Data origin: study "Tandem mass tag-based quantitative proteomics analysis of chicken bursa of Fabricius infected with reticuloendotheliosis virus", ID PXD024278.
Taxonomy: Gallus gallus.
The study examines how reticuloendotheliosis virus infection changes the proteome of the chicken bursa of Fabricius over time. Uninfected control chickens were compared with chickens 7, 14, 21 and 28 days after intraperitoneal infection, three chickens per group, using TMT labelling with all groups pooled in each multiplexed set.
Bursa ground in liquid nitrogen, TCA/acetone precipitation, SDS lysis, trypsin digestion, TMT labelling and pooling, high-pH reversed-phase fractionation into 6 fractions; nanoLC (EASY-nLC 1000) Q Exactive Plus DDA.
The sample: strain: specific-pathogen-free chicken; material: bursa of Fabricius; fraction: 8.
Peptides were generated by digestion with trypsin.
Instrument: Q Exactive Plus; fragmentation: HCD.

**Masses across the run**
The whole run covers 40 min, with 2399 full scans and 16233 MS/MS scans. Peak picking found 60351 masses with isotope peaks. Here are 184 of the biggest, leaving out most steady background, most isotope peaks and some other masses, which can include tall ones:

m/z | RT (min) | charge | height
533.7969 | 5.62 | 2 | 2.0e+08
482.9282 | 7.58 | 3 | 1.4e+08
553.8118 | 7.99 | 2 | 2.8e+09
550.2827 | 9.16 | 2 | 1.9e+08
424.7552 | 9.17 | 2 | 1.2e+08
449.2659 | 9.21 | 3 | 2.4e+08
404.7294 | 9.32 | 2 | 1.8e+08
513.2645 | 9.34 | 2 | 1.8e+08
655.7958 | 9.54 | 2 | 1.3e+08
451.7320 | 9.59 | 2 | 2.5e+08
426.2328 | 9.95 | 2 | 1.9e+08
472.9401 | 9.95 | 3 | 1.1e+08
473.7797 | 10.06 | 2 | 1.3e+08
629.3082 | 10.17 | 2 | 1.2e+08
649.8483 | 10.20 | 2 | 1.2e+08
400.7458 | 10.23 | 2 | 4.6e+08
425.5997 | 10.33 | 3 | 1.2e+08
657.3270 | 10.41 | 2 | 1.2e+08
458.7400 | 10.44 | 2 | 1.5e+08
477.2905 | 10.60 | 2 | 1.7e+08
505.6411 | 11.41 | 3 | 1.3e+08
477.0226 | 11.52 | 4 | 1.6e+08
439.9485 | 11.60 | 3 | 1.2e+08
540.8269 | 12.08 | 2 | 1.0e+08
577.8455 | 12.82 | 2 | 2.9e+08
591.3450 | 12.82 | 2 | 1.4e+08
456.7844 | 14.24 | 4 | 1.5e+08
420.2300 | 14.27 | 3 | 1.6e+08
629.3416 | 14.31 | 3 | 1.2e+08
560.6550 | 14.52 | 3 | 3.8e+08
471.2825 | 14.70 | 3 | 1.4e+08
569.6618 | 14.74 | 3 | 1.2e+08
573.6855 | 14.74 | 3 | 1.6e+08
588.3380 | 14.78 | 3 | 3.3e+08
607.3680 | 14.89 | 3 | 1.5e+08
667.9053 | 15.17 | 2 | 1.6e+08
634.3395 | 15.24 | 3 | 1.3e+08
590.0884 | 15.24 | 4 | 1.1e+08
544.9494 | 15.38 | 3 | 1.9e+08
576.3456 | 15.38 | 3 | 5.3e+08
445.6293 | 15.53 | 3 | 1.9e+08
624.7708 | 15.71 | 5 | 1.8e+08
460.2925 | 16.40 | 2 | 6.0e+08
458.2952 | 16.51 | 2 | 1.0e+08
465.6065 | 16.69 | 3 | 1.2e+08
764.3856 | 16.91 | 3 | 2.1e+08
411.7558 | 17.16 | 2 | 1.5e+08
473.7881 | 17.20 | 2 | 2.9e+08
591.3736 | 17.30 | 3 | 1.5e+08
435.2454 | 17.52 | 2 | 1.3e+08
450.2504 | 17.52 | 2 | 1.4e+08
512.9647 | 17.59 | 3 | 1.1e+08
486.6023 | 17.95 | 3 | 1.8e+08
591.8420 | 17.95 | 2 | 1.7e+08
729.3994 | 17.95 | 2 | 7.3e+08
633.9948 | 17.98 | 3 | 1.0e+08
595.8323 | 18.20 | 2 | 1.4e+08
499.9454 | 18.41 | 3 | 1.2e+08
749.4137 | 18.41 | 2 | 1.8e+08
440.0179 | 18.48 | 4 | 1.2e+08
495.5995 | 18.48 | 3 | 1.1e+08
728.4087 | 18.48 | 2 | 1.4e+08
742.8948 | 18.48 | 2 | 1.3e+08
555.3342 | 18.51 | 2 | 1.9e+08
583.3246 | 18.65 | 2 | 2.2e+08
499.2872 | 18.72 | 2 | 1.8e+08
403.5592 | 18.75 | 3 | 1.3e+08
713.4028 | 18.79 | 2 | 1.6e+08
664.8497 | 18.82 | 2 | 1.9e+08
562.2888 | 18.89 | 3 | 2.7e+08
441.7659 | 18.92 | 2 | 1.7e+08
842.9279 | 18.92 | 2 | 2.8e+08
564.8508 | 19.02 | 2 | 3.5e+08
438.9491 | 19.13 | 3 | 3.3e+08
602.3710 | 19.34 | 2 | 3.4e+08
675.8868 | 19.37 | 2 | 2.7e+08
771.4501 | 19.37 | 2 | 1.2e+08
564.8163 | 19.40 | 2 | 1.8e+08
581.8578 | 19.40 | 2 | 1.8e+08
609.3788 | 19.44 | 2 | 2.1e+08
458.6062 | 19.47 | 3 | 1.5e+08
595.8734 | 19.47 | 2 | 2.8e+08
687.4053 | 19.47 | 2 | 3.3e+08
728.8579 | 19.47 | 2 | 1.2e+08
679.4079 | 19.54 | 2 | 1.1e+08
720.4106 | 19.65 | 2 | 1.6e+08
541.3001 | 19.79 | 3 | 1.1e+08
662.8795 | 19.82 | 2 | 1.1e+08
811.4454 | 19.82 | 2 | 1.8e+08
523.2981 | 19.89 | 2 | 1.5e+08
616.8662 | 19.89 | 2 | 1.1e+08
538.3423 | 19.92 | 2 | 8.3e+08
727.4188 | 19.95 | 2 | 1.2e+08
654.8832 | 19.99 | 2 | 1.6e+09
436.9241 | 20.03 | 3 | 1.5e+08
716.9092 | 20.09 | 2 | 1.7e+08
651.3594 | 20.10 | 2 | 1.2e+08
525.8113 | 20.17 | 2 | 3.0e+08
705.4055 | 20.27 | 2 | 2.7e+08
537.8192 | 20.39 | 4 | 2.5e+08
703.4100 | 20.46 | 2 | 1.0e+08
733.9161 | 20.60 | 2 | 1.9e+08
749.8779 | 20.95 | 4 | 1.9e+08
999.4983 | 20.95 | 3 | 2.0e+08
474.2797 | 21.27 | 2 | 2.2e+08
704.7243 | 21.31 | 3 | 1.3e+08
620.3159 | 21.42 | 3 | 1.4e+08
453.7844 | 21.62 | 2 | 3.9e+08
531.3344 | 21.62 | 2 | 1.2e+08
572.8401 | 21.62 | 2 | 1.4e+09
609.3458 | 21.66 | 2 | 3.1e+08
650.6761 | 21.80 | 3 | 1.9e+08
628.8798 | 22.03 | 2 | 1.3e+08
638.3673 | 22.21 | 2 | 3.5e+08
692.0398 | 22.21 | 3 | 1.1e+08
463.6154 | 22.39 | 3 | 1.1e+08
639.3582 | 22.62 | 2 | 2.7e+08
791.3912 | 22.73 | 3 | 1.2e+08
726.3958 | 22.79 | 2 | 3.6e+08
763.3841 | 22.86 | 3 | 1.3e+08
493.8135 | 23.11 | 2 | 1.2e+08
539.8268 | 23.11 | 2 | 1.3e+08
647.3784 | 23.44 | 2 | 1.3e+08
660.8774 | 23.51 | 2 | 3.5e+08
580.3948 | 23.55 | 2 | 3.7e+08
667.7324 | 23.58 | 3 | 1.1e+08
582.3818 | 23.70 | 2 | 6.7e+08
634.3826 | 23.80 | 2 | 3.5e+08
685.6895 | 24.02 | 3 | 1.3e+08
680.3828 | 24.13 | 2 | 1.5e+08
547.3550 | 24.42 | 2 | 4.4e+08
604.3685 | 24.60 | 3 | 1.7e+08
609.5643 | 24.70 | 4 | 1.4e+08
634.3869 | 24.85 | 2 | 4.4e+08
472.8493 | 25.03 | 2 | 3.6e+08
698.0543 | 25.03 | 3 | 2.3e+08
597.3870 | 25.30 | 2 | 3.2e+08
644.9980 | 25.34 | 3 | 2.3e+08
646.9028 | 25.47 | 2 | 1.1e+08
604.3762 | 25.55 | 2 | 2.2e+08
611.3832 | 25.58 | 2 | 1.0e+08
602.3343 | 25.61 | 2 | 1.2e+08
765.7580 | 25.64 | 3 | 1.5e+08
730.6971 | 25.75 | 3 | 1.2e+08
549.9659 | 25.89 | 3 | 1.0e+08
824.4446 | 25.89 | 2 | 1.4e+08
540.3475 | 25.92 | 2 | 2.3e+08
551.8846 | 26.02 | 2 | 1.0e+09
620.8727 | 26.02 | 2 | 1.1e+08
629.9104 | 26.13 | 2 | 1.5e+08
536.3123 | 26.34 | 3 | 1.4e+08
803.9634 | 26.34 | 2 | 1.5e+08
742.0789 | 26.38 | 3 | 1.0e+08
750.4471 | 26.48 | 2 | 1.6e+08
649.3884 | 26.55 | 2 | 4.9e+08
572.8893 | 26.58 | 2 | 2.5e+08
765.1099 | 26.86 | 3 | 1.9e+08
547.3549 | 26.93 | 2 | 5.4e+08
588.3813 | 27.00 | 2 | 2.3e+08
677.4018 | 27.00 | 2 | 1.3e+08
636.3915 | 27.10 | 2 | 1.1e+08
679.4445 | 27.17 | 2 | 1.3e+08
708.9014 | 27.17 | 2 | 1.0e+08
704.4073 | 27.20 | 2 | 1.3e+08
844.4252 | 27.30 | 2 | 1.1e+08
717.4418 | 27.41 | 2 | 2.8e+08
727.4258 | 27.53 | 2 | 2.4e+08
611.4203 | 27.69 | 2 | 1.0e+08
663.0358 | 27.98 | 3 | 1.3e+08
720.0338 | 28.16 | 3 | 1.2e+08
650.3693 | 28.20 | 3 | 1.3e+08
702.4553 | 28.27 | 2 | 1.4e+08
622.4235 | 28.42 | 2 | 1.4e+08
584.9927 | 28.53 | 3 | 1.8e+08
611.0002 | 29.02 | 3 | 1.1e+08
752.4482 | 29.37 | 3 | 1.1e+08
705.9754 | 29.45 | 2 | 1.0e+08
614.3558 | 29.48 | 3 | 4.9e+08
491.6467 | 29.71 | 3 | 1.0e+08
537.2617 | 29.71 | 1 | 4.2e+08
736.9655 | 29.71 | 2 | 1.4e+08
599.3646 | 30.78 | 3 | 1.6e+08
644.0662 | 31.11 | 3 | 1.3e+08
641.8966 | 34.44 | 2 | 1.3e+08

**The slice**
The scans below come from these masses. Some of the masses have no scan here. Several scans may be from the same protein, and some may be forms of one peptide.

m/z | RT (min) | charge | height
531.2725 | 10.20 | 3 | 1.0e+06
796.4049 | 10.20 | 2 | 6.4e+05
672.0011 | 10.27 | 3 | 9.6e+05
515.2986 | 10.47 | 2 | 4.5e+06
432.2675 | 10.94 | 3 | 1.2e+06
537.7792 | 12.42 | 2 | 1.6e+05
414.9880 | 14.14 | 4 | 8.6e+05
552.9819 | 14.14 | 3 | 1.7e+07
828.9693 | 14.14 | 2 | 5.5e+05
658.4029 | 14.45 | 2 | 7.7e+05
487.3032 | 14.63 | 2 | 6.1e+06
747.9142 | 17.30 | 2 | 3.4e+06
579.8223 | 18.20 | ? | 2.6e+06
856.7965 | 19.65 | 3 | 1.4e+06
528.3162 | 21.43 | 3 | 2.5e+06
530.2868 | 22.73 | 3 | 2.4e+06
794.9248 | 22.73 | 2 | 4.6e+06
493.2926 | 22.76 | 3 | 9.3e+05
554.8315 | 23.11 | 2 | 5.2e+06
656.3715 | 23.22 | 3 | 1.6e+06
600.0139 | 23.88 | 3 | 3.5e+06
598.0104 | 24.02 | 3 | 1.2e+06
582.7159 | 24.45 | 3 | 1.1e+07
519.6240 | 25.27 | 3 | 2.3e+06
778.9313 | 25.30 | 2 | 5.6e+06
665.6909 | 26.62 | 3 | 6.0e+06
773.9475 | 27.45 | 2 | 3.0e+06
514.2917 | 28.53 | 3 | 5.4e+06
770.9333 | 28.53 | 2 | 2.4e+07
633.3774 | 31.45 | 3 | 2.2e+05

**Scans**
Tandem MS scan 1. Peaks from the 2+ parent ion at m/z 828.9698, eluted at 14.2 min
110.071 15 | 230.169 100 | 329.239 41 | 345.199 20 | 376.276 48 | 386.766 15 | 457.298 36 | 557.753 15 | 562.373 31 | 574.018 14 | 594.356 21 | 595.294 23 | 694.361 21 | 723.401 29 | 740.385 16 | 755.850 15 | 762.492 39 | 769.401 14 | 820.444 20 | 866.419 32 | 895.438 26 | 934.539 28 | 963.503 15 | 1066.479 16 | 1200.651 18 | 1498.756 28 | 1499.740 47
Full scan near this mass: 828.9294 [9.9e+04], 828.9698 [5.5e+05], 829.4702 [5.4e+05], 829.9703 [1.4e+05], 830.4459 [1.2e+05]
What each peak is:
376.276 → y1
562.373 → y3
762.492 → y5
934.539 → y7
1200.651 → y9
329.239 → b1
457.298 → b2
594.356 → b3
723.401 → b4
895.438 → b6
110.071 → imm(H)
230.169 → tag ion
Peptide matches:
* [+229.1629]-VQHEGDSISVK[+229.1629]	near certain

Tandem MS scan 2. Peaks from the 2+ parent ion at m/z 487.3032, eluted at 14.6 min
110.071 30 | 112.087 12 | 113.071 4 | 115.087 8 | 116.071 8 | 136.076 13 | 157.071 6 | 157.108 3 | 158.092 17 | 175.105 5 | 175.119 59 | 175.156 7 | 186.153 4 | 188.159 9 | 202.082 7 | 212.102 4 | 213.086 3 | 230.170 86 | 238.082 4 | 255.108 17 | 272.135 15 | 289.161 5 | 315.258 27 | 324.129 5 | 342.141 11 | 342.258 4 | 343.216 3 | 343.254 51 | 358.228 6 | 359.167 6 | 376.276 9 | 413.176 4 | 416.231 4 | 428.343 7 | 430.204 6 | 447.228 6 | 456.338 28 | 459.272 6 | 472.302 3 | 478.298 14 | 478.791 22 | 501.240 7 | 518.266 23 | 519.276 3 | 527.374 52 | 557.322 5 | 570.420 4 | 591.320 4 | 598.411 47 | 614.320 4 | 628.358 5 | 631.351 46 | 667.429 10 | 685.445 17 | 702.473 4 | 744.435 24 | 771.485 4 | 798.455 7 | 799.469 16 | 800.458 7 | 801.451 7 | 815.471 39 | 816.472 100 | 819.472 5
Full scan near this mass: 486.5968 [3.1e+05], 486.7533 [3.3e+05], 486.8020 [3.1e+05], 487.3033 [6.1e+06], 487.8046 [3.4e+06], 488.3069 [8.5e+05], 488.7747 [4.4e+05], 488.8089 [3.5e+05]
What each peak is:
175.119 → y1
289.161 → y2
447.228 → y4
518.266 → y5
631.351 → y6
343.254 → b1
456.338 → b2
527.374 → b3
598.411 → b4
685.445 → b5
157.108 → y1-H2O
158.092 → y1-NH3
272.135 → y2-NH3
359.167 → y3-NH3
430.204 → y4-NH3
501.240 → y5-NH3
614.320 → y6-NH3
667.429 → b5-H2O
315.258 → a1
428.343 → a2
570.420 → a4
478.298 → precursor-H2O^2+
478.791 → precursor-NH3^2+
202.082 → int SN
112.087 → imm(R-NH3)
230.170 → tag ion
Peptide matches:
* [+229.1629]-LIAASNR	very likely

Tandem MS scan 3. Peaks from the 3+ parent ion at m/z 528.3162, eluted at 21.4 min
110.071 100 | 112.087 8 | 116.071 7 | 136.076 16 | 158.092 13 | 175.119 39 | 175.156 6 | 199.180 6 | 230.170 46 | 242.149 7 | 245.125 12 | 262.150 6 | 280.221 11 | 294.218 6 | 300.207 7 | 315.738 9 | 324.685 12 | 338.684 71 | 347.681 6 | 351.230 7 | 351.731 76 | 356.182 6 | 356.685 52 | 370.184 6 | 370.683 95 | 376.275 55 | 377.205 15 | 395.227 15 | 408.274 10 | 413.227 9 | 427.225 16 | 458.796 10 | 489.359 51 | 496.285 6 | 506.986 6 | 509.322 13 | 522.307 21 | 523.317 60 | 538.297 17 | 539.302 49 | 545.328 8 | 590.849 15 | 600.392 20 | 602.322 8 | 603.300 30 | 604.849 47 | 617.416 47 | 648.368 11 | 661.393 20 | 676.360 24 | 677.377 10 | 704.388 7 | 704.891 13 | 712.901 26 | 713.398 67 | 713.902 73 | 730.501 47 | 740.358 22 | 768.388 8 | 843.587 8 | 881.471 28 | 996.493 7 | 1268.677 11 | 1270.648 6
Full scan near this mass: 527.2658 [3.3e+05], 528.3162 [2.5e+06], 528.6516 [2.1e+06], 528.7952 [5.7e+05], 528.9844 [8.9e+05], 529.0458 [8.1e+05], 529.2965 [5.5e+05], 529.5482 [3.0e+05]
What each peak is:
376.275 → y1
489.359 → y2
617.416 → y3
730.501 → y4
843.587 → y5
377.205 → b1
603.300 → b3
740.358 → b4
370.683 → b4^2+
427.225 → b5^2+
600.392 → y3-NH3
539.302 → b3-CH4SO
676.360 → b4-CH4SO
506.986 → precursor-CH4SO^3+
110.071 → imm(H)
230.170 → tag ion
Peptide matches:
* [+229.1629]-M[+15.9949]PEHLLQLK[+229.1629]	near certain

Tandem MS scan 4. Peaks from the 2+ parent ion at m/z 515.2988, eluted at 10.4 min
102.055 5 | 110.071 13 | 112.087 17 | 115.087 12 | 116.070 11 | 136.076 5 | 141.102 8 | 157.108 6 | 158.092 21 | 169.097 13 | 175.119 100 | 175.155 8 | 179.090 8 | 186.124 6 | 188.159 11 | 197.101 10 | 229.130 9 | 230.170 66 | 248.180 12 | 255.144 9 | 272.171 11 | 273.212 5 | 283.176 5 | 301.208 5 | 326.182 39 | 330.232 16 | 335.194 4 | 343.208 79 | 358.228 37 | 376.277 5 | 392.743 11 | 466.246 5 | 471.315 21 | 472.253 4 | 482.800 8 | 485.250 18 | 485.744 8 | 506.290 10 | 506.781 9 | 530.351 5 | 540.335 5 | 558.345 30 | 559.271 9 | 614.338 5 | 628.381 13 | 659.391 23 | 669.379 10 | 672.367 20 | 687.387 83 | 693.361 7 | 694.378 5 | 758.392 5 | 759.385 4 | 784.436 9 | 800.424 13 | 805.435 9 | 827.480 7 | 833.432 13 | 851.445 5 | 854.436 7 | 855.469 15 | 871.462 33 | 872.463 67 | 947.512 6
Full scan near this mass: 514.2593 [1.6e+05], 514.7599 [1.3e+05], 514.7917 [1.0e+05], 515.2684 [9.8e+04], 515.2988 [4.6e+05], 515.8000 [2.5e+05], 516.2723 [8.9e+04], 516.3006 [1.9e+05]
What each peak is:
175.119 → y1
343.208 → y3
472.253 → y4
672.367 → y6
358.228 → b1
471.315 → b2
558.345 → b3
687.387 → b4
784.436 → b5
855.469 → b6
157.108 → y1-H2O
158.092 → y1-NH3
229.130 → y2-NH3
326.182 → y3-NH3
540.335 → b3-H2O
669.379 → b4-H2O
330.232 → a1
530.351 → a3
659.391 → a4
827.480 → a6
506.290 → precursor-H2O^2+
506.781 → precursor-NH3^2+
141.102 → int PA-CO
169.097 → int PA
102.055 → imm(E)
112.087 → imm(R-NH3)
230.170 → tag ion
Peptide matches:
* [+229.1629]-QLSEPAR	very likely

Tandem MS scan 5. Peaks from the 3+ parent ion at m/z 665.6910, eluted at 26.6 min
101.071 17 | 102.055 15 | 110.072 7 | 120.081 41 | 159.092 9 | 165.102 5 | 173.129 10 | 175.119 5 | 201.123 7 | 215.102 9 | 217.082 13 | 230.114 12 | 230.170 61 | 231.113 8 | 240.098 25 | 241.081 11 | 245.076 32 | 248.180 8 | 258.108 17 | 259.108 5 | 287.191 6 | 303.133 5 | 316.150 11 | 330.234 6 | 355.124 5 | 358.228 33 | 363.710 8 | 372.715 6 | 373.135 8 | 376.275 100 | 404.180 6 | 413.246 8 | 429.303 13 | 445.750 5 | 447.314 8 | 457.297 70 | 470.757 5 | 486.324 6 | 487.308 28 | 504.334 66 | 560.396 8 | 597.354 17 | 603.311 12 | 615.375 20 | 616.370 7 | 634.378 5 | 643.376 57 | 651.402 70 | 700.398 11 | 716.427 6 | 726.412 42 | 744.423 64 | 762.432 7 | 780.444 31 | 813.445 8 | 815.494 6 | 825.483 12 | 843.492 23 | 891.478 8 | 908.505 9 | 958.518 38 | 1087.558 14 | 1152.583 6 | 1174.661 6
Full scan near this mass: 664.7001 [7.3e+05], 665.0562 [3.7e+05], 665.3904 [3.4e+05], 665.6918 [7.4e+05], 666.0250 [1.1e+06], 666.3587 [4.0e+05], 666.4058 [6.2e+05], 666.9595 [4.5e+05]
What each peak is:
376.275 → y1
504.334 → y2
651.402 → y3
780.444 → y4
908.505 → y5
287.191 → b1
358.228 → b2
457.297 → b3
643.376 → b4
744.423 → b5
843.492 → b6
958.518 → b7
1087.558 → b8
486.324 → y2-H2O
487.308 → y2-NH3
634.378 → y3-NH3
762.432 → y4-H2O
891.478 → y5-NH3
445.750 → y5-H2O^2+
726.412 → b5-H2O
825.483 → b6-H2O
330.234 → a2
429.303 → a3
716.427 → a5
815.494 → a6
173.129 → int TV-CO
201.123 → int TV
215.102 → int VD
217.082 → int DE-CO
230.114 → int EQ-CO
240.098 → int EQ-H2O
245.076 → int DE
258.108 → int EQ
316.150 → int TVD
355.124 → int DEQ-H2O
373.135 → int DEQ
101.071 → imm(Q)
102.055 → imm(E)
120.081 → imm(F)
159.092 → imm(W)
230.170 → tag ion
Peptide matches:
* [+229.1629]-GAVWTVDEQEFQK[+229.1629]	near certain

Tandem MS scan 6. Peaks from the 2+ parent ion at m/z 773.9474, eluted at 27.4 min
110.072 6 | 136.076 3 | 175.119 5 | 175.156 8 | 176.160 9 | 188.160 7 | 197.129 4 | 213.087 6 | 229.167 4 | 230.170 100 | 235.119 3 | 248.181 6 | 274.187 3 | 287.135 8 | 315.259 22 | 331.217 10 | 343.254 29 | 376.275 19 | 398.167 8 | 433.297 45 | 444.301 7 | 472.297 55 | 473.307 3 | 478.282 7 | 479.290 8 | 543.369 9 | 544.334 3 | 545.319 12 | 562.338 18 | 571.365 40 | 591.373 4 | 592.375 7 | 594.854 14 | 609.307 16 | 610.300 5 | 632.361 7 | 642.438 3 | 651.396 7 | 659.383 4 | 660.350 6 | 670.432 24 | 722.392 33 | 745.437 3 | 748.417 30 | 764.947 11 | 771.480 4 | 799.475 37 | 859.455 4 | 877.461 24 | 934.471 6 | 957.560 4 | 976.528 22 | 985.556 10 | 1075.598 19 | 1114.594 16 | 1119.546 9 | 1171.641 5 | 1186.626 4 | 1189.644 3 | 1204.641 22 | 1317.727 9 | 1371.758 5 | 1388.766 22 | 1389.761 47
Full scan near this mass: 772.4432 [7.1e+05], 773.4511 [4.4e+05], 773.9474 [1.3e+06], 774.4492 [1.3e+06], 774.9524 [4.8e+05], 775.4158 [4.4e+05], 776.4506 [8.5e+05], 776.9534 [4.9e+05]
What each peak is:
376.275 → y1
433.297 → y2
562.338 → y3
748.417 → y4
877.461 → y5
976.528 → y6
1075.598 → y7
1204.641 → y8
343.254 → b1
472.297 → b2
571.365 → b3
670.432 → b4
799.475 → b5
985.556 → b6
1114.594 → b7
544.334 → y3-H2O
545.319 → y3-NH3
859.455 → y5-H2O
1186.626 → y8-H2O
315.259 → a1
444.301 → a2
543.369 → a3
642.438 → a4
771.480 → a5
957.560 → a6
764.947 → precursor-H2O^2+
230.170 → tag ion
Peptide matches:
* [+229.1629]-IEVVEWEGK[+229.1629]	near certain

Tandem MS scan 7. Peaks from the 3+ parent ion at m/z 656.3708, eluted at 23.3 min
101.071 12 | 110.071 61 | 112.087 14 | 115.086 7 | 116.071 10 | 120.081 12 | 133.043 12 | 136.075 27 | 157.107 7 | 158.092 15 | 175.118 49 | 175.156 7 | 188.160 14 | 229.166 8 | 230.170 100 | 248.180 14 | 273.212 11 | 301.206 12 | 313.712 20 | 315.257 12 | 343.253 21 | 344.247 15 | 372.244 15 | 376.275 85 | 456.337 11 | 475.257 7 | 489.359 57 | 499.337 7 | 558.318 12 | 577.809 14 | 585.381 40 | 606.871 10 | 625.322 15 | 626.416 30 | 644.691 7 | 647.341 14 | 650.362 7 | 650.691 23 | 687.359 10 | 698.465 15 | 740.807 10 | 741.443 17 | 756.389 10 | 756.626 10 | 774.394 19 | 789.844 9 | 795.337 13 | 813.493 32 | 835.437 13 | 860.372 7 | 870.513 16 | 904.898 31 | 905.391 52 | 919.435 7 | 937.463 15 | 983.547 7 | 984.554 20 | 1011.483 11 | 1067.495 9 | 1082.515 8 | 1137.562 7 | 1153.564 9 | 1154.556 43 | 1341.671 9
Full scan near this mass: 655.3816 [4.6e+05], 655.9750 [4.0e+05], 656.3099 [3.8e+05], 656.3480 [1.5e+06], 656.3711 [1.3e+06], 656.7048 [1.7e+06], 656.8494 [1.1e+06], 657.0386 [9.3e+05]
What each peak is:
376.275 → y1
489.359 → y2
626.416 → y3
313.712 → y3^2+
741.443 → y4
983.547 → y6
577.809 → y8^2+
756.389 → y11^2+
343.253 → b1
456.337 → b2
585.381 → b3
698.465 → b4
813.493 → b5
870.513 → b6
984.554 → b7
1341.671 → b10
315.257 → a1
650.362 → precursor-H2O^3+
650.691 → precursor-NH3^3+
101.071 → imm(Q)
110.071 → imm(H)
230.170 → tag ion
Peptide matches:
* [+229.1629]-LLEIDGNNQDHLK[+229.1629]	near certain

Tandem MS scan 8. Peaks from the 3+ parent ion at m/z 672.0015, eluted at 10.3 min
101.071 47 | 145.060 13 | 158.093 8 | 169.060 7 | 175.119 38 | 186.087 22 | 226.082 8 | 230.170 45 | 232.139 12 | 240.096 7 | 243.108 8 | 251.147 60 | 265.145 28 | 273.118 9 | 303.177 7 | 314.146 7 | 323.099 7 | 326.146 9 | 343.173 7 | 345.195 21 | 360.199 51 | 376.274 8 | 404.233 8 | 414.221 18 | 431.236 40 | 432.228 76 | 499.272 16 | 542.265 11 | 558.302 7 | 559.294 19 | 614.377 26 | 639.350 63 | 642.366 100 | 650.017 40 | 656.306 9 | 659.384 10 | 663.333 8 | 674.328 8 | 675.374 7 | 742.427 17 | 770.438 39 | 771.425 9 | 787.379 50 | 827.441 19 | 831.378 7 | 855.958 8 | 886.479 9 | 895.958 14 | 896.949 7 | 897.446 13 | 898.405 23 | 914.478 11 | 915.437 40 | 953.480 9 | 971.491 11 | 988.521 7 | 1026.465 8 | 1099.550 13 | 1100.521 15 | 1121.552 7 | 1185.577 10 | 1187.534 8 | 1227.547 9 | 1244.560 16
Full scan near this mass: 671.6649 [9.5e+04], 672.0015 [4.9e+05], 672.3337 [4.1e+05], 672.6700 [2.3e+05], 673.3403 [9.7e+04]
What each peak is:
175.119 → y1
303.177 → y2
360.199 → y3
431.236 → y4
559.294 → y5
787.379 → y7
915.437 → y8
1100.521 → y10
1187.534 → y11
1244.560 → y12
345.195 → b1
432.228 → b2
642.366 → b4
827.441 → b6
914.478 → b7
971.491 → b8
1099.550 → b9
158.093 → y1-NH3
343.173 → y3-NH3
542.265 → y5-NH3
656.306 → y6-NH3
898.405 → y8-NH3
1026.465 → y9-NH3
1227.547 → y12-NH3
414.221 → b2-H2O
897.446 → b7-NH3
953.480 → b8-H2O
404.233 → a2
886.479 → a7
145.060 → int GS
186.087 → int QG
243.108 → int QN
273.118 → int QGS
314.146 → int GQQ
101.071 → imm(Q)
230.170 → tag ion
Peptide matches:
* [+229.1629]-DSPLQGSGQQNNQAGQR	near certain

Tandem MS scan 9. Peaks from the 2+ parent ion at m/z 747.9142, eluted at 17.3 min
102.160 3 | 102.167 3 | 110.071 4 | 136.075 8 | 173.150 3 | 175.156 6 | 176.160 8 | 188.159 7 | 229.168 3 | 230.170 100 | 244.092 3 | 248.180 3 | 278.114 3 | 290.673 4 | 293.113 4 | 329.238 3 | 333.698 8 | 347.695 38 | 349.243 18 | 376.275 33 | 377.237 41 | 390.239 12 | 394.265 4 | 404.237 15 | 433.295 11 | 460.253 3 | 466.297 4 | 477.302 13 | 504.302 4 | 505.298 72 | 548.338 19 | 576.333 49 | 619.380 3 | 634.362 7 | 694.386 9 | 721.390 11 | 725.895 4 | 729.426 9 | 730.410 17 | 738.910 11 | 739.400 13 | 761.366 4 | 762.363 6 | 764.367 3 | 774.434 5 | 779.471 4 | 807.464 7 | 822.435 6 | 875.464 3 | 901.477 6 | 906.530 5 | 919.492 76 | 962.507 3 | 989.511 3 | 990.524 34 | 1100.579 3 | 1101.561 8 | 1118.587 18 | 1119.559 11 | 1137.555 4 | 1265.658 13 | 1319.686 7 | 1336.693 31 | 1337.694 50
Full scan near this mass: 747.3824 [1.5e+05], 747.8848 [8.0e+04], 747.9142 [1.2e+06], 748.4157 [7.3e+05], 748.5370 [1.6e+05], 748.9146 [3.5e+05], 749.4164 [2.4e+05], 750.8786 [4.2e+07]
What each peak is:
376.275 → y1
634.362 → y3
721.390 → y4
822.435 → y5
919.492 → y6
460.253 → y6^2+
1118.587 → y8
377.237 → b1
505.298 → b2
576.333 → b3
774.434 → b5
1119.559 → b8
901.477 → y6-H2O
1100.579 → y8-H2O
349.243 → a1
477.302 → a2
548.338 → a3
738.910 → precursor-H2O^2+
739.400 → precursor-NH3^2+
230.170 → tag ion
Peptide matches:
* [+229.1629]-FQAPTSEEK[+229.1629]	near certain

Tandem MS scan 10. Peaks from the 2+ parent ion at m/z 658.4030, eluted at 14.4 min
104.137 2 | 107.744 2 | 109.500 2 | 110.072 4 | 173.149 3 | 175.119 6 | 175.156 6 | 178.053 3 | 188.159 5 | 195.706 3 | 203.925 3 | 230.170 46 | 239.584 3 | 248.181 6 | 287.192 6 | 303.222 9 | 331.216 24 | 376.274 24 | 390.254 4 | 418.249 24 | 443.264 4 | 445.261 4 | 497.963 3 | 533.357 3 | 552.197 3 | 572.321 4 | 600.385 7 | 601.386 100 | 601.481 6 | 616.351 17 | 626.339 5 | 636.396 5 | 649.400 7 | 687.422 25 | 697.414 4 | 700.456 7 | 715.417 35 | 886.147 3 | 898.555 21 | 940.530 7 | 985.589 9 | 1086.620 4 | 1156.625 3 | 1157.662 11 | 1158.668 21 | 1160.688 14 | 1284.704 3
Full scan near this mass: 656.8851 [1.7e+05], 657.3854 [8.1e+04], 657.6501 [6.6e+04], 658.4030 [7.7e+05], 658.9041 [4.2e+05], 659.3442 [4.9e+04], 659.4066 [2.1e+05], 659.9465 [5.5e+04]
What each peak is:
376.274 → y1
601.386 → y3
700.456 → y4
898.555 → y6
985.589 → y7
331.216 → b1
418.249 → b2
616.351 → b4
715.417 → b5
940.530 → b7
697.414 → b5-H2O
303.222 → a1
390.254 → a2
687.422 → a5
649.400 → precursor-H2O^2+
230.170 → tag ion
Peptide matches:
* [+229.1629]-TSPTVPQK[+229.1629]	very likely

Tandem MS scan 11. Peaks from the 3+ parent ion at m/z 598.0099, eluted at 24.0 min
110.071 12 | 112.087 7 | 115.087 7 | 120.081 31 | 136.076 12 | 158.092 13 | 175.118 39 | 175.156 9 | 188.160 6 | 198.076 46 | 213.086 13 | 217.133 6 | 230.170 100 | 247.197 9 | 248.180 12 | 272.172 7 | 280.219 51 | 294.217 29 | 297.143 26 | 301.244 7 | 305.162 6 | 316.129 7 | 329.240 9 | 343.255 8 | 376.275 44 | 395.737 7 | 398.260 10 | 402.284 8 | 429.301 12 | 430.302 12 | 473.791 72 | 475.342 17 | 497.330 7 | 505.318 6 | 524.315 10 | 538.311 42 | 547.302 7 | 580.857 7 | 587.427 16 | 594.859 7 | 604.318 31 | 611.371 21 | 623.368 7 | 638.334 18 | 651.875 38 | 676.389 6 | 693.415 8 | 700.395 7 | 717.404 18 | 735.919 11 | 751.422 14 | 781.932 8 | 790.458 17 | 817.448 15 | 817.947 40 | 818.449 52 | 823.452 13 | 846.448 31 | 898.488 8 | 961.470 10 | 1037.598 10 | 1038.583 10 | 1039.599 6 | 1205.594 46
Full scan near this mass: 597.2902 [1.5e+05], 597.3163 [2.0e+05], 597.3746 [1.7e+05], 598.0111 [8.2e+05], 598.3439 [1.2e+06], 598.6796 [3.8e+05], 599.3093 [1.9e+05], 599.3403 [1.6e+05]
What each peak is:
175.118 → y1
547.302 → y5
604.318 → y6
717.404 → y7
846.448 → y8
961.470 → y9
1205.594 → y11
587.427 → b1
294.217 → b1^2+
473.791 → b4^2+
538.311 → b5^2+
594.859 → b6^2+
623.368 → b7^2+
651.875 → b8^2+
700.395 → b9^2+
735.919 → b10^2+
158.092 → y1-NH3
305.162 → y2-NH3
112.087 → imm(R-NH3)
120.081 → imm(F)
230.170 → tag ion
Peptide matches:
* [+229.1629]-K[+229.1629]PFDEIGGPAFR	near certain

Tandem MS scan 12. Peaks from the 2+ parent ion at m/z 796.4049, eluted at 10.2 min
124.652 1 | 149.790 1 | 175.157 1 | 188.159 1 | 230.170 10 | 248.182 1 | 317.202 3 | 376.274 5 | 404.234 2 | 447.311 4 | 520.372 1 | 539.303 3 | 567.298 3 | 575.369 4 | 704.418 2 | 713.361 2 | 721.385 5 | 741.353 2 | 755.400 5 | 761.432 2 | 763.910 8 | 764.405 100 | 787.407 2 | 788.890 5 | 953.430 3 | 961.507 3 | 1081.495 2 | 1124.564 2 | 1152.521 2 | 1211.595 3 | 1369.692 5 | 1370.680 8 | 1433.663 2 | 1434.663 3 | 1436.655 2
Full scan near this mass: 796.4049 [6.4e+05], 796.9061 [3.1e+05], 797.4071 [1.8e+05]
What each peak is:
376.274 → y1
447.311 → y2
575.369 → y3
704.418 → y4
317.202 → b1
404.234 → b2
567.298 → b3
741.353 → b5
961.507 → y7-CH4SO
1081.495 → b8-CH4SO
539.303 → a3
713.361 → a5
764.405 → precursor-CH4SO^2+
787.407 → precursor-H2O^2+
230.170 → tag ion
Peptide matches:
* [+229.1629]-SSYSSM[+15.9949]EQAK[+229.1629]	very likely

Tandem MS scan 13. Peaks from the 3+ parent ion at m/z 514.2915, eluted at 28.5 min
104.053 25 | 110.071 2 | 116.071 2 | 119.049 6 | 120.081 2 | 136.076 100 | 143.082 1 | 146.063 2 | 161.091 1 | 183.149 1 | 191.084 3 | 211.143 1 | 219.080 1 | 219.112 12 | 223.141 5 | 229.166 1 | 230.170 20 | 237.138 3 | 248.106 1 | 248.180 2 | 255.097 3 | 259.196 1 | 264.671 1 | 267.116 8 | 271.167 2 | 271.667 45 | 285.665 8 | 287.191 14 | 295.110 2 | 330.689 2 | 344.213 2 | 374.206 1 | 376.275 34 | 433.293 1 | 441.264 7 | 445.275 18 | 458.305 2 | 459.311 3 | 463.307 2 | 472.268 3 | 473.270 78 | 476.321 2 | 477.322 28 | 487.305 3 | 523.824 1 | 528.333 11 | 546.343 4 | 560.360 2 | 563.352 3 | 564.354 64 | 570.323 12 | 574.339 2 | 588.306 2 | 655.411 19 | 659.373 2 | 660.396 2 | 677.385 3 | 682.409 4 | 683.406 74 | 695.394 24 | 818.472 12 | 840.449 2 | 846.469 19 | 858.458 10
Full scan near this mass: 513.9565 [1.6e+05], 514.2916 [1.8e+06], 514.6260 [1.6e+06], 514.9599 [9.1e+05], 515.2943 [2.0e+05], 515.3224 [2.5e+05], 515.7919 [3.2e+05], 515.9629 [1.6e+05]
What each peak is:
376.275 → y1
477.322 → y2
564.354 → y3
695.394 → y4
858.458 → y5
287.191 → b1
473.270 → b2
570.323 → b3
683.406 → b4
846.469 → b5
459.311 → y2-H2O
546.343 → y3-H2O
677.385 → y4-H2O
840.449 → y5-H2O
259.196 → a1
445.275 → a2
655.411 → a4
818.472 → a5
183.149 → int PL-CO
191.084 → int MS-CO
211.143 → int PL
219.080 → int MS
267.116 → int YM-CO
295.110 → int YM
374.206 → int PLY
104.053 → imm(M)
136.076 → imm(Y)
230.170 → tag ion
Peptide matches:
* [+229.1629]-GWPLYMSTK[+229.1629]	near certain

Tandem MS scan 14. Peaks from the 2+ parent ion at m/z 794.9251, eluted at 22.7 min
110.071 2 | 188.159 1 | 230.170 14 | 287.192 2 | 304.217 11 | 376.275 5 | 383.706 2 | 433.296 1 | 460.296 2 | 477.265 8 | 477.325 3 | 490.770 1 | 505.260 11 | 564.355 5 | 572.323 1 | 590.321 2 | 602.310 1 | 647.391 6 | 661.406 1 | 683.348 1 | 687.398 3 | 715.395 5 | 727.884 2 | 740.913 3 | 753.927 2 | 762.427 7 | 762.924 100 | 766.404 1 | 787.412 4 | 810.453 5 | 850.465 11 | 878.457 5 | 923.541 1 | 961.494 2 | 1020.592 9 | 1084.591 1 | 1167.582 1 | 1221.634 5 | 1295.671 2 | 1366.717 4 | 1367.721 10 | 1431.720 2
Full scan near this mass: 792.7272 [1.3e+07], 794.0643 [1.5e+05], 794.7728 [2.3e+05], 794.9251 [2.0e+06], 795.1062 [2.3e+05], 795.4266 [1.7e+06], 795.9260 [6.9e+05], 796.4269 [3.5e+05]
Compared with scan 13, the neutral mass is about 47.98 Da heavier. Shared peaks include scan 13's b1, y1, y2 and y3.
What each peak is:
376.275 → y1
477.325 → y2
564.355 → y3
1084.591 → y7
287.192 → b1
505.260 → b2
602.310 → b3
715.395 → b4
878.457 → b5
460.296 → y2-NH3
647.391 → y4-CH4SO
810.453 → y5-CH4SO
923.541 → y6-CH4SO
1020.592 → y7-CH4SO
961.494 → b6-CH4SO
477.265 → a2
687.398 → a4
850.465 → a5
762.924 → precursor-CH4SO^2+
230.170 → tag ion
Peptide matches:
* [+229.1629]-GW[+31.9898]PLYM[+15.9949]STK[+229.1629]	very likely

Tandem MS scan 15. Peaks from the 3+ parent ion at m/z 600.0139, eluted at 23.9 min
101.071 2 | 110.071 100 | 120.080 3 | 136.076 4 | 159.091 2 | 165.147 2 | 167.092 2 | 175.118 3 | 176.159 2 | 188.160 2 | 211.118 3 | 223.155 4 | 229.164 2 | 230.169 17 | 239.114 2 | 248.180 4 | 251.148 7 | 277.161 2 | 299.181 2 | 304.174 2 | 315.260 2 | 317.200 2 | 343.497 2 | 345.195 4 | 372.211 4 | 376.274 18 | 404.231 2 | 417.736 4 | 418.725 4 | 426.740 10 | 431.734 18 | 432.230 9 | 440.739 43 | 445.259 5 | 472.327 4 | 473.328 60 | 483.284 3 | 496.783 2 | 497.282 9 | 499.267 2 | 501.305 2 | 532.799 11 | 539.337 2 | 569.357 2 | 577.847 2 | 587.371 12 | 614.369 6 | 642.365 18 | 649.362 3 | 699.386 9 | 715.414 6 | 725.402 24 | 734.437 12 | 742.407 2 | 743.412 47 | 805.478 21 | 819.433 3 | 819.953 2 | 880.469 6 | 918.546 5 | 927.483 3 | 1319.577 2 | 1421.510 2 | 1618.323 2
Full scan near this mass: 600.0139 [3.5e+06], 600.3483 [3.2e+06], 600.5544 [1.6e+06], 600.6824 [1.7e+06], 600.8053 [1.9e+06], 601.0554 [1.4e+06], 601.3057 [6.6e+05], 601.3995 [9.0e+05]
What each peak is:
376.274 → y1
473.328 → y2
587.371 → y3
734.437 → y4
805.478 → y5
345.195 → b1
432.230 → b2
642.365 → b4
743.412 → b5
880.469 → b6
440.739 → b6^2+
497.282 → b7^2+
532.799 → b8^2+
569.357 → y3-H2O
725.402 → b5-H2O
431.734 → b6-H2O^2+
317.200 → a1
404.231 → a2
614.369 → a4
715.414 → a5
211.118 → int TH-CO
223.155 → int HI-CO
239.114 → int TH
251.148 → int HI
110.071 → imm(H)
120.080 → imm(F)
230.169 → tag ion
Peptide matches:
* [+229.1629]-DSPITHIAFNPK[+229.1629]	near certain

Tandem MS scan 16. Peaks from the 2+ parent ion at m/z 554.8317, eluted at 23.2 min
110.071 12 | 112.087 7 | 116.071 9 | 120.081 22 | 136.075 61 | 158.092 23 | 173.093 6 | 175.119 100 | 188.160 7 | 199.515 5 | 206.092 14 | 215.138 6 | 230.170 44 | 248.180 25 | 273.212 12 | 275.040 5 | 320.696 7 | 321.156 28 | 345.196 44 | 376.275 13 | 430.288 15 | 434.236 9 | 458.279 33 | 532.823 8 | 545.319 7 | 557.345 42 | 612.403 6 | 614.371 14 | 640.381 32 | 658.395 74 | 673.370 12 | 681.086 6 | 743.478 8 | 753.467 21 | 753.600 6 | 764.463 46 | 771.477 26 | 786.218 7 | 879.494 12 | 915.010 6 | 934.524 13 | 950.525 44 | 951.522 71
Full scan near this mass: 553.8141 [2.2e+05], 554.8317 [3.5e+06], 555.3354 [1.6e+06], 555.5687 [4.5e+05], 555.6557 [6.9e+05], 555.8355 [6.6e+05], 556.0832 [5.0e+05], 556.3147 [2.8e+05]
What each peak is:
175.119 → y1
764.463 → y6
345.196 → b1
458.279 → b2
557.345 → b3
658.395 → b4
771.477 → b5
158.092 → y1-NH3
321.156 → y2-NH3
434.236 → y3-NH3
640.381 → b4-H2O
753.467 → b5-H2O
430.288 → a2
215.138 → int TL
112.087 → imm(R-NH3)
136.075 → imm(Y)
230.170 → tag ion
Peptide matches:
* [+229.1629]-DLVTLYR	very likely

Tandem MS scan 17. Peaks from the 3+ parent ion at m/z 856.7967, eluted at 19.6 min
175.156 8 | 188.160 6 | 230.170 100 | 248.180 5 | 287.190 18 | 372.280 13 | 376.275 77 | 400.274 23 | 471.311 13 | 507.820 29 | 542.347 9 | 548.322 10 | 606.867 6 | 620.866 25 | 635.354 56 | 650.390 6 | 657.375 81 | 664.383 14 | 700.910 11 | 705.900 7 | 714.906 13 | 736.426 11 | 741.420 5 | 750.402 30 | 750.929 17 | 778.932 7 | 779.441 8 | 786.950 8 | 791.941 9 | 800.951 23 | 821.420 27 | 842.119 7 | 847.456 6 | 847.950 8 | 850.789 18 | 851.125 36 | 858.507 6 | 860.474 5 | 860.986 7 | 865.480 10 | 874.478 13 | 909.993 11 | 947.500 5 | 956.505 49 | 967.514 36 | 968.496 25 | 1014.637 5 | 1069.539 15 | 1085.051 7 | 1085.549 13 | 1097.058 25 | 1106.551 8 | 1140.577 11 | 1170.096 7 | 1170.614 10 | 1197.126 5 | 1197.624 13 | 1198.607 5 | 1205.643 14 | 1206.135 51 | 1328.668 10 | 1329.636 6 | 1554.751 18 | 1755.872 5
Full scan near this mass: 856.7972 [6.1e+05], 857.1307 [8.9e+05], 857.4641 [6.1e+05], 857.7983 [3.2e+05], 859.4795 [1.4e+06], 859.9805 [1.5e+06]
What each peak is:
376.275 → y1
548.322 → y3
635.354 → y4
821.420 → y6
968.496 → y7
1069.539 → y8
1140.577 → y9
1554.751 → y13
956.505 → y14^2+
1085.051 → y17^2+
287.190 → b1
400.274 → b2
471.311 → b3
542.347 → b4
657.375 → b5
1014.637 → b6
507.820 → b6^2+
620.866 → b8^2+
664.383 → b9^2+
714.906 → b10^2+
800.951 → b12^2+
874.478 → b13^2+
909.993 → b14^2+
967.514 → b15^2+
1097.058 → b18^2+
947.500 → y14-H2O^2+
705.900 → b10-H2O^2+
741.420 → b11-H2O^2+
791.941 → b12-H2O^2+
865.480 → b13-H2O^2+
372.280 → a2
850.789 → precursor-H2O^3+
851.125 → precursor-NH3^3+
230.170 → tag ion
1085.549 → y17^2+ 13C
Peptide matches:
* [+229.1629]-GIAADK[+229.1629]PESTATFADSGDK[+229.1629]	near certain

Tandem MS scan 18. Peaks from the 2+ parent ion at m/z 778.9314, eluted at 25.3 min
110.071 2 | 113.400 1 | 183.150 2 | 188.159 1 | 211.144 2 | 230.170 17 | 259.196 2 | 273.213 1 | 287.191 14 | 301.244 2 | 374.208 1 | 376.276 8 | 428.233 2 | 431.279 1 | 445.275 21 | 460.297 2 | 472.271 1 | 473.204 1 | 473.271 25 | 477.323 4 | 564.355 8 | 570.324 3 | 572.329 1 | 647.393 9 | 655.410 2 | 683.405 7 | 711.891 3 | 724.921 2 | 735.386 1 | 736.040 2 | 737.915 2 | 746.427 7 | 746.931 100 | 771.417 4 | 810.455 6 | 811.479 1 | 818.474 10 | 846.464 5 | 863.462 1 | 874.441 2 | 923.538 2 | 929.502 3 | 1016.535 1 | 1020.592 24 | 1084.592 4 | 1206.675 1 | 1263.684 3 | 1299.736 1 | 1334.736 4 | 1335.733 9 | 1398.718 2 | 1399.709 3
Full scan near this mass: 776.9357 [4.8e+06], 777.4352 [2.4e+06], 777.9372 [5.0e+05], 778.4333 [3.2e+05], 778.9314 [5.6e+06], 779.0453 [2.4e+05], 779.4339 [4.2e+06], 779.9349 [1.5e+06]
Against scan 13, the neutral mass is about 16.00 Da heavier. Recurring here: that scan's b1, b2, b3, b4, b5, y1, y2 and y3.
What each peak is:
376.276 → y1
477.323 → y2
564.355 → y3
1084.592 → y7
287.191 → b1
473.271 → b2
570.324 → b3
683.405 → b4
846.464 → b5
460.297 → y2-NH3
647.393 → y4-CH4SO
810.455 → y5-CH4SO
923.538 → y6-CH4SO
1020.592 → y7-CH4SO
1206.675 → y8-CH4SO
929.502 → b6-CH4SO
1016.535 → b7-CH4SO
259.196 → a1
445.275 → a2
655.410 → a4
818.474 → a5
746.931 → precursor-CH4SO^2+
374.208 → int PLY
230.170 → tag ion
Peptide matches:
* [+229.1629]-GWPLYM[+15.9949]STK[+229.1629]	near certain

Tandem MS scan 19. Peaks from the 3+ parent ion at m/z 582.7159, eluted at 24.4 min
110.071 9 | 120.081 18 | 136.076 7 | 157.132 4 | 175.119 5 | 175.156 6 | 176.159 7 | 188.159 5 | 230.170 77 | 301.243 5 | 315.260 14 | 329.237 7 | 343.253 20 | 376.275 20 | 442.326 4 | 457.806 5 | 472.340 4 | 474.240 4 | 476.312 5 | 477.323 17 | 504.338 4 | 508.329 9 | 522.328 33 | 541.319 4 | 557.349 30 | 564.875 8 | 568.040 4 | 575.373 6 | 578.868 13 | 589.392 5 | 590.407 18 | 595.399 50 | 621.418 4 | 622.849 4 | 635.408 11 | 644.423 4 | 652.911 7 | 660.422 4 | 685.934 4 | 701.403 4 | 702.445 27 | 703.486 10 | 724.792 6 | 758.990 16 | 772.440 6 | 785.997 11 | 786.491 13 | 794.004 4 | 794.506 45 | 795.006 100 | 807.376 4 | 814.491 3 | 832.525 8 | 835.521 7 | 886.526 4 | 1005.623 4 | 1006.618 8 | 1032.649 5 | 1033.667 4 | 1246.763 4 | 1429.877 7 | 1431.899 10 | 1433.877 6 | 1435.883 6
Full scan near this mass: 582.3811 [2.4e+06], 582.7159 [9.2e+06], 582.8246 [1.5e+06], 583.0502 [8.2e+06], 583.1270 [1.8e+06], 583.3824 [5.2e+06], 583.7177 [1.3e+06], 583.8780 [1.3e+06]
What each peak is:
376.275 → y1
477.323 → y2
590.407 → y3
703.486 → y4
832.525 → y5
595.399 → y6^2+
652.911 → y7^2+
702.445 → y8^2+
343.253 → b1
442.326 → b2
557.349 → b3
457.806 → b4^2+
522.328 → b5^2+
578.868 → b6^2+
635.408 → b7^2+
685.934 → b8^2+
315.260 → a1
701.403 → int VDK[+229.1629]E
230.170 → tag ion
Peptide matches:
* [+229.1629]-IVDK[+229.1629]EILTK[+229.1629]	near certain

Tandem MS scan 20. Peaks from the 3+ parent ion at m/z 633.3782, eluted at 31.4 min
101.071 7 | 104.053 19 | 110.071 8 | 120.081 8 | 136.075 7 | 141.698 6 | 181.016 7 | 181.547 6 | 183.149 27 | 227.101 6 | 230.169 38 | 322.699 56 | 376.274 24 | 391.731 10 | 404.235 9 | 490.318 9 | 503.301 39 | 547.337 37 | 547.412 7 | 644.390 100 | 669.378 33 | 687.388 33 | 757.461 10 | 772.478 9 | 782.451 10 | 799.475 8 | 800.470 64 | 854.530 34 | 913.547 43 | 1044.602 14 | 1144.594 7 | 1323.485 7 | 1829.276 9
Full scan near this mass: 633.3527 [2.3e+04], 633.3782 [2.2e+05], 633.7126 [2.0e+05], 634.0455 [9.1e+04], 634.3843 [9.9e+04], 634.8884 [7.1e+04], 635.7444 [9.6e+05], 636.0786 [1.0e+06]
What each peak is:
376.274 → y1
490.318 → y2
547.337 → y3
644.390 → y4
322.699 → y4^2+
854.530 → y6
404.235 → b2
503.301 → b3
687.388 → b5
800.470 → b6
913.547 → b7
1044.602 → b8
669.378 → b5-H2O
782.451 → b6-H2O
772.478 → a6
104.053 → imm(M)
230.169 → tag ion
Peptide matches:
* [+229.1629]-SSVPSLLMPLPGNK[+229.1629]	near certain

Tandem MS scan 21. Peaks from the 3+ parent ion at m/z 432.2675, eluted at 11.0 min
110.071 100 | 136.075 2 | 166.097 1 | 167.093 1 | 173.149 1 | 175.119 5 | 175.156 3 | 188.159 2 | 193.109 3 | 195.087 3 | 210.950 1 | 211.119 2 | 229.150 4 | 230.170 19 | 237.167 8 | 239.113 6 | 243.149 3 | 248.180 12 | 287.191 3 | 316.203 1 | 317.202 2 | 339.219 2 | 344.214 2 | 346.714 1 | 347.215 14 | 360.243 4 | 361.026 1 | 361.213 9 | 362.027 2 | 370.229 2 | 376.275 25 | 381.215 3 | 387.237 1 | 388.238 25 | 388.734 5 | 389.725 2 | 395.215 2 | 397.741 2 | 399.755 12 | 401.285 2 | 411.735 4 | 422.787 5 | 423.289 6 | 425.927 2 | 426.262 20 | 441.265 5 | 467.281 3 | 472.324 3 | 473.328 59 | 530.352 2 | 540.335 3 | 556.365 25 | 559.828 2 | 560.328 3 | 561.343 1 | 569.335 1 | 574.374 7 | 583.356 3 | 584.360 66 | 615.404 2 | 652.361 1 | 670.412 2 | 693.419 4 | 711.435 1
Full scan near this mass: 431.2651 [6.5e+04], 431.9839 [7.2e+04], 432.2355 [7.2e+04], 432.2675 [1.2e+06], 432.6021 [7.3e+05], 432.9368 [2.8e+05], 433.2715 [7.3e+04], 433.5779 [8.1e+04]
What each peak is:
376.275 → y1
473.328 → y2
237.167 → y2^2+
574.374 → y3
711.435 → y4
287.191 → b1
388.238 → b2
584.360 → b4
361.213 → b5^2+
411.735 → b6^2+
556.365 → y3-H2O
693.419 → y4-H2O
347.215 → y4-H2O^2+
370.229 → b2-H2O
467.281 → b3-H2O
360.243 → a2
426.262 → precursor-H2O^3+
211.119 → int HT-CO
239.113 → int HT
110.071 → imm(H)
230.170 → tag ion
Peptide matches:
* [+229.1629]-GTPVHTPK[+229.1629]	near certain

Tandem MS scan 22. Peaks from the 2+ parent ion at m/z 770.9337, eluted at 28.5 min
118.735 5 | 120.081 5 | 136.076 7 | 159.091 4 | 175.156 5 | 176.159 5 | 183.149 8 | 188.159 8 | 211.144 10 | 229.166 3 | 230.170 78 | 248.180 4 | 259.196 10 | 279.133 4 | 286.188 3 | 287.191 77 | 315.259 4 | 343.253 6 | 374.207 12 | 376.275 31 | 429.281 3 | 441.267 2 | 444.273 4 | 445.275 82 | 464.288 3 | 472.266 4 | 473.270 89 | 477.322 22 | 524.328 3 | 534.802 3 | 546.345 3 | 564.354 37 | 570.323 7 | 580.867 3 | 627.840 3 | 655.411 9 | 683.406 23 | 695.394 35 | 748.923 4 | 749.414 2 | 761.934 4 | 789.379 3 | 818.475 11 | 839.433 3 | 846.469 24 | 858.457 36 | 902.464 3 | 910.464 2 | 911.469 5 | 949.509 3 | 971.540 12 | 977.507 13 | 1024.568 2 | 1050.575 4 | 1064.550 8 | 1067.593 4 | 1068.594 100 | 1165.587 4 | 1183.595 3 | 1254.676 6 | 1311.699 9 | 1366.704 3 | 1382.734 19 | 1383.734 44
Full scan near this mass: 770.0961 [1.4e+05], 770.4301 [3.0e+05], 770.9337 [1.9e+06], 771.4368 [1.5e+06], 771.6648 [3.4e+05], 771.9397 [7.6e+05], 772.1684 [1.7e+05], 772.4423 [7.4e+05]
Same neutral mass as scan 13, in a different charge state and at about the same time. The peaks in common include scan 13's b3, b4, b5, y1, y2, y3, y4 and y5.
What each peak is:
376.275 → y1
477.322 → y2
564.354 → y3
695.394 → y4
858.457 → y5
971.540 → y6
1068.594 → y7
534.802 → y7^2+
1254.676 → y8
627.840 → y8^2+
287.191 → b1
473.270 → b2
570.323 → b3
683.406 → b4
846.469 → b5
977.507 → b6
1064.550 → b7
1165.587 → b8
546.345 → y3-H2O
1050.575 → y7-H2O
259.196 → a1
445.275 → a2
655.411 → a4
818.475 → a5
949.509 → a6
761.934 → precursor-H2O^2+
183.149 → int PL-CO
211.144 → int PL
374.207 → int PLY
136.076 → imm(Y)
159.091 → imm(W)
230.170 → tag ion
Peptide matches:
* [+229.1629]-GWPLYMSTK[+229.1629]	near certain

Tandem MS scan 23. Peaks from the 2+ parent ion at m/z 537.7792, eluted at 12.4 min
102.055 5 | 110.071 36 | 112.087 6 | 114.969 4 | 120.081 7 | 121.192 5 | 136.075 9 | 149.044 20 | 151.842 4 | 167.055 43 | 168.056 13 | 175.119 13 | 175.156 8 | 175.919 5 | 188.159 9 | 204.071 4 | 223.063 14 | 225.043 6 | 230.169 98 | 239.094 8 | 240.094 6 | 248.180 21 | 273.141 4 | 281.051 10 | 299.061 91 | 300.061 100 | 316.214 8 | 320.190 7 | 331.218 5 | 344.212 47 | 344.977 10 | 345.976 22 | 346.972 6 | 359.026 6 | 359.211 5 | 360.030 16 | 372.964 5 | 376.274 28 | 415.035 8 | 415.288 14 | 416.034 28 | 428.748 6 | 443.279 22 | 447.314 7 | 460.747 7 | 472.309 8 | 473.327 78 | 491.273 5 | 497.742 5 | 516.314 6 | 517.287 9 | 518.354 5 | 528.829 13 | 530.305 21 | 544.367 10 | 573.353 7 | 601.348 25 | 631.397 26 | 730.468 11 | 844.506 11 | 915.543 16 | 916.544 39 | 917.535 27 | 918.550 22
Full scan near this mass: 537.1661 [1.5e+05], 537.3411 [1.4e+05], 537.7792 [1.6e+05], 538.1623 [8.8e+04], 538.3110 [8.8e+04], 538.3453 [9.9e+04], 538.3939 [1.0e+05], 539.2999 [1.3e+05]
What each peak is: -
Peptide matches: none found

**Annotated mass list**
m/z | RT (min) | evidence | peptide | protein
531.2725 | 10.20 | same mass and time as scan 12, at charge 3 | [+229.1629]-SSYSSM[+15.9949]EQAK[+229.1629] | DTX3L
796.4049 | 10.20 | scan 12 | [+229.1629]-SSYSSM[+15.9949]EQAK[+229.1629] | DTX3L
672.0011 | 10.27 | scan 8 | [+229.1629]-DSPLQGSGQQNNQAGQR | MAP4K4
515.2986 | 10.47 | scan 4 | [+229.1629]-QLSEPAR | UTP4
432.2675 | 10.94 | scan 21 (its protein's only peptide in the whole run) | [+229.1629]-GTPVHTPK[+229.1629] | BRSK1 (rests on one peptide)
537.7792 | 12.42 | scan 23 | no label | -
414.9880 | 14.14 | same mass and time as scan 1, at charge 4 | [+229.1629]-VQHEGDSISVK[+229.1629] | UTP4
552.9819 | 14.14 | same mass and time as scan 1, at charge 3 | [+229.1629]-VQHEGDSISVK[+229.1629] | UTP4
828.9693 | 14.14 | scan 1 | [+229.1629]-VQHEGDSISVK[+229.1629] | UTP4
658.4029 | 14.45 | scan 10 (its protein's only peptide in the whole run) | [+229.1629]-TSPTVPQK[+229.1629] | GPCPD1 (rests on one peptide)
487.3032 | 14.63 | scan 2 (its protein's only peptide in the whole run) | [+229.1629]-LIAASNR | APPL1 (rests on one peptide)
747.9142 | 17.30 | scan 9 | [+229.1629]-FQAPTSEEK[+229.1629] | PLEKHO2
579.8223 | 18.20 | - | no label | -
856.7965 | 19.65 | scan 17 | [+229.1629]-GIAADK[+229.1629]PESTATFADSGDK[+229.1629] | SYNRG
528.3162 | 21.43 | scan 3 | [+229.1629]-M[+15.9949]PEHLLQLK[+229.1629] | UTP4
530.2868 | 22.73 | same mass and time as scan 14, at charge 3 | [+229.1629]-GW[+31.9898]PLYM[+15.9949]STK[+229.1629] | IDH1
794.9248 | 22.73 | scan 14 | [+229.1629]-GW[+31.9898]PLYM[+15.9949]STK[+229.1629] | IDH1
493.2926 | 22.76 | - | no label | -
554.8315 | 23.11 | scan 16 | [+229.1629]-DLVTLYR | PLEKHO2
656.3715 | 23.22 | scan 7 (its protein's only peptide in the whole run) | [+229.1629]-LLEIDGNNQDHLK[+229.1629] | KSR1 (rests on one peptide)
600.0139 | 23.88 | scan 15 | [+229.1629]-DSPITHIAFNPK[+229.1629] | UTP4
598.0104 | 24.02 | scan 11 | [+229.1629]-K[+229.1629]PFDEIGGPAFR | MAP3K7
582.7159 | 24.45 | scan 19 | [+229.1629]-IVDK[+229.1629]EILTK[+229.1629] | DTX3L
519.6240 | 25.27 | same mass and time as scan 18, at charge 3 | [+229.1629]-GWPLYM[+15.9949]STK[+229.1629] | IDH1
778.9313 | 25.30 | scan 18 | [+229.1629]-GWPLYM[+15.9949]STK[+229.1629] | IDH1
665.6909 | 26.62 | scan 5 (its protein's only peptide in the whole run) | [+229.1629]-GAVWTVDEQEFQK[+229.1629] | FOXP1 (rests on one peptide)
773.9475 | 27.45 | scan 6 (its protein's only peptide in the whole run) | [+229.1629]-IEVVEWEGK[+229.1629] | GGACT (rests on one peptide)
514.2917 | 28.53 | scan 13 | [+229.1629]-GWPLYMSTK[+229.1629] | IDH1
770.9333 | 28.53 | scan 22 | [+229.1629]-GWPLYMSTK[+229.1629] | IDH1
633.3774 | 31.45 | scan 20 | [+229.1629]-SSVPSLLMPLPGNK[+229.1629] | SYNRG

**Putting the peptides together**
- Scans 1, 3, 4 and 15: 4 peptides of UTP4 small subunit processome component (UTP4, A0A8V0XWI9). These scans cover residues 372-380, 412-422, 575-586 and 623-629 of its 684 residues.
- Scans 9 and 16: 2 peptides of Pleckstrin homology domain containing O2 (PLEKHO2, A0A8V0ZAA0). These scans cover residues 125-133 and 588-594 of its 598 residues.
- Scans 12 and 19: 2 peptides of E3 ubiquitin-protein ligase (DTX3L, A0A8V0ZF21). These scans cover residues 539-548 and 565-573 of its 737 residues.
- Scans 17 and 20: 2 peptides of Synergin gamma (SYNRG, A0A8V1AMG8). These scans cover residues 624-637 and 650-668 of its 1432 residues.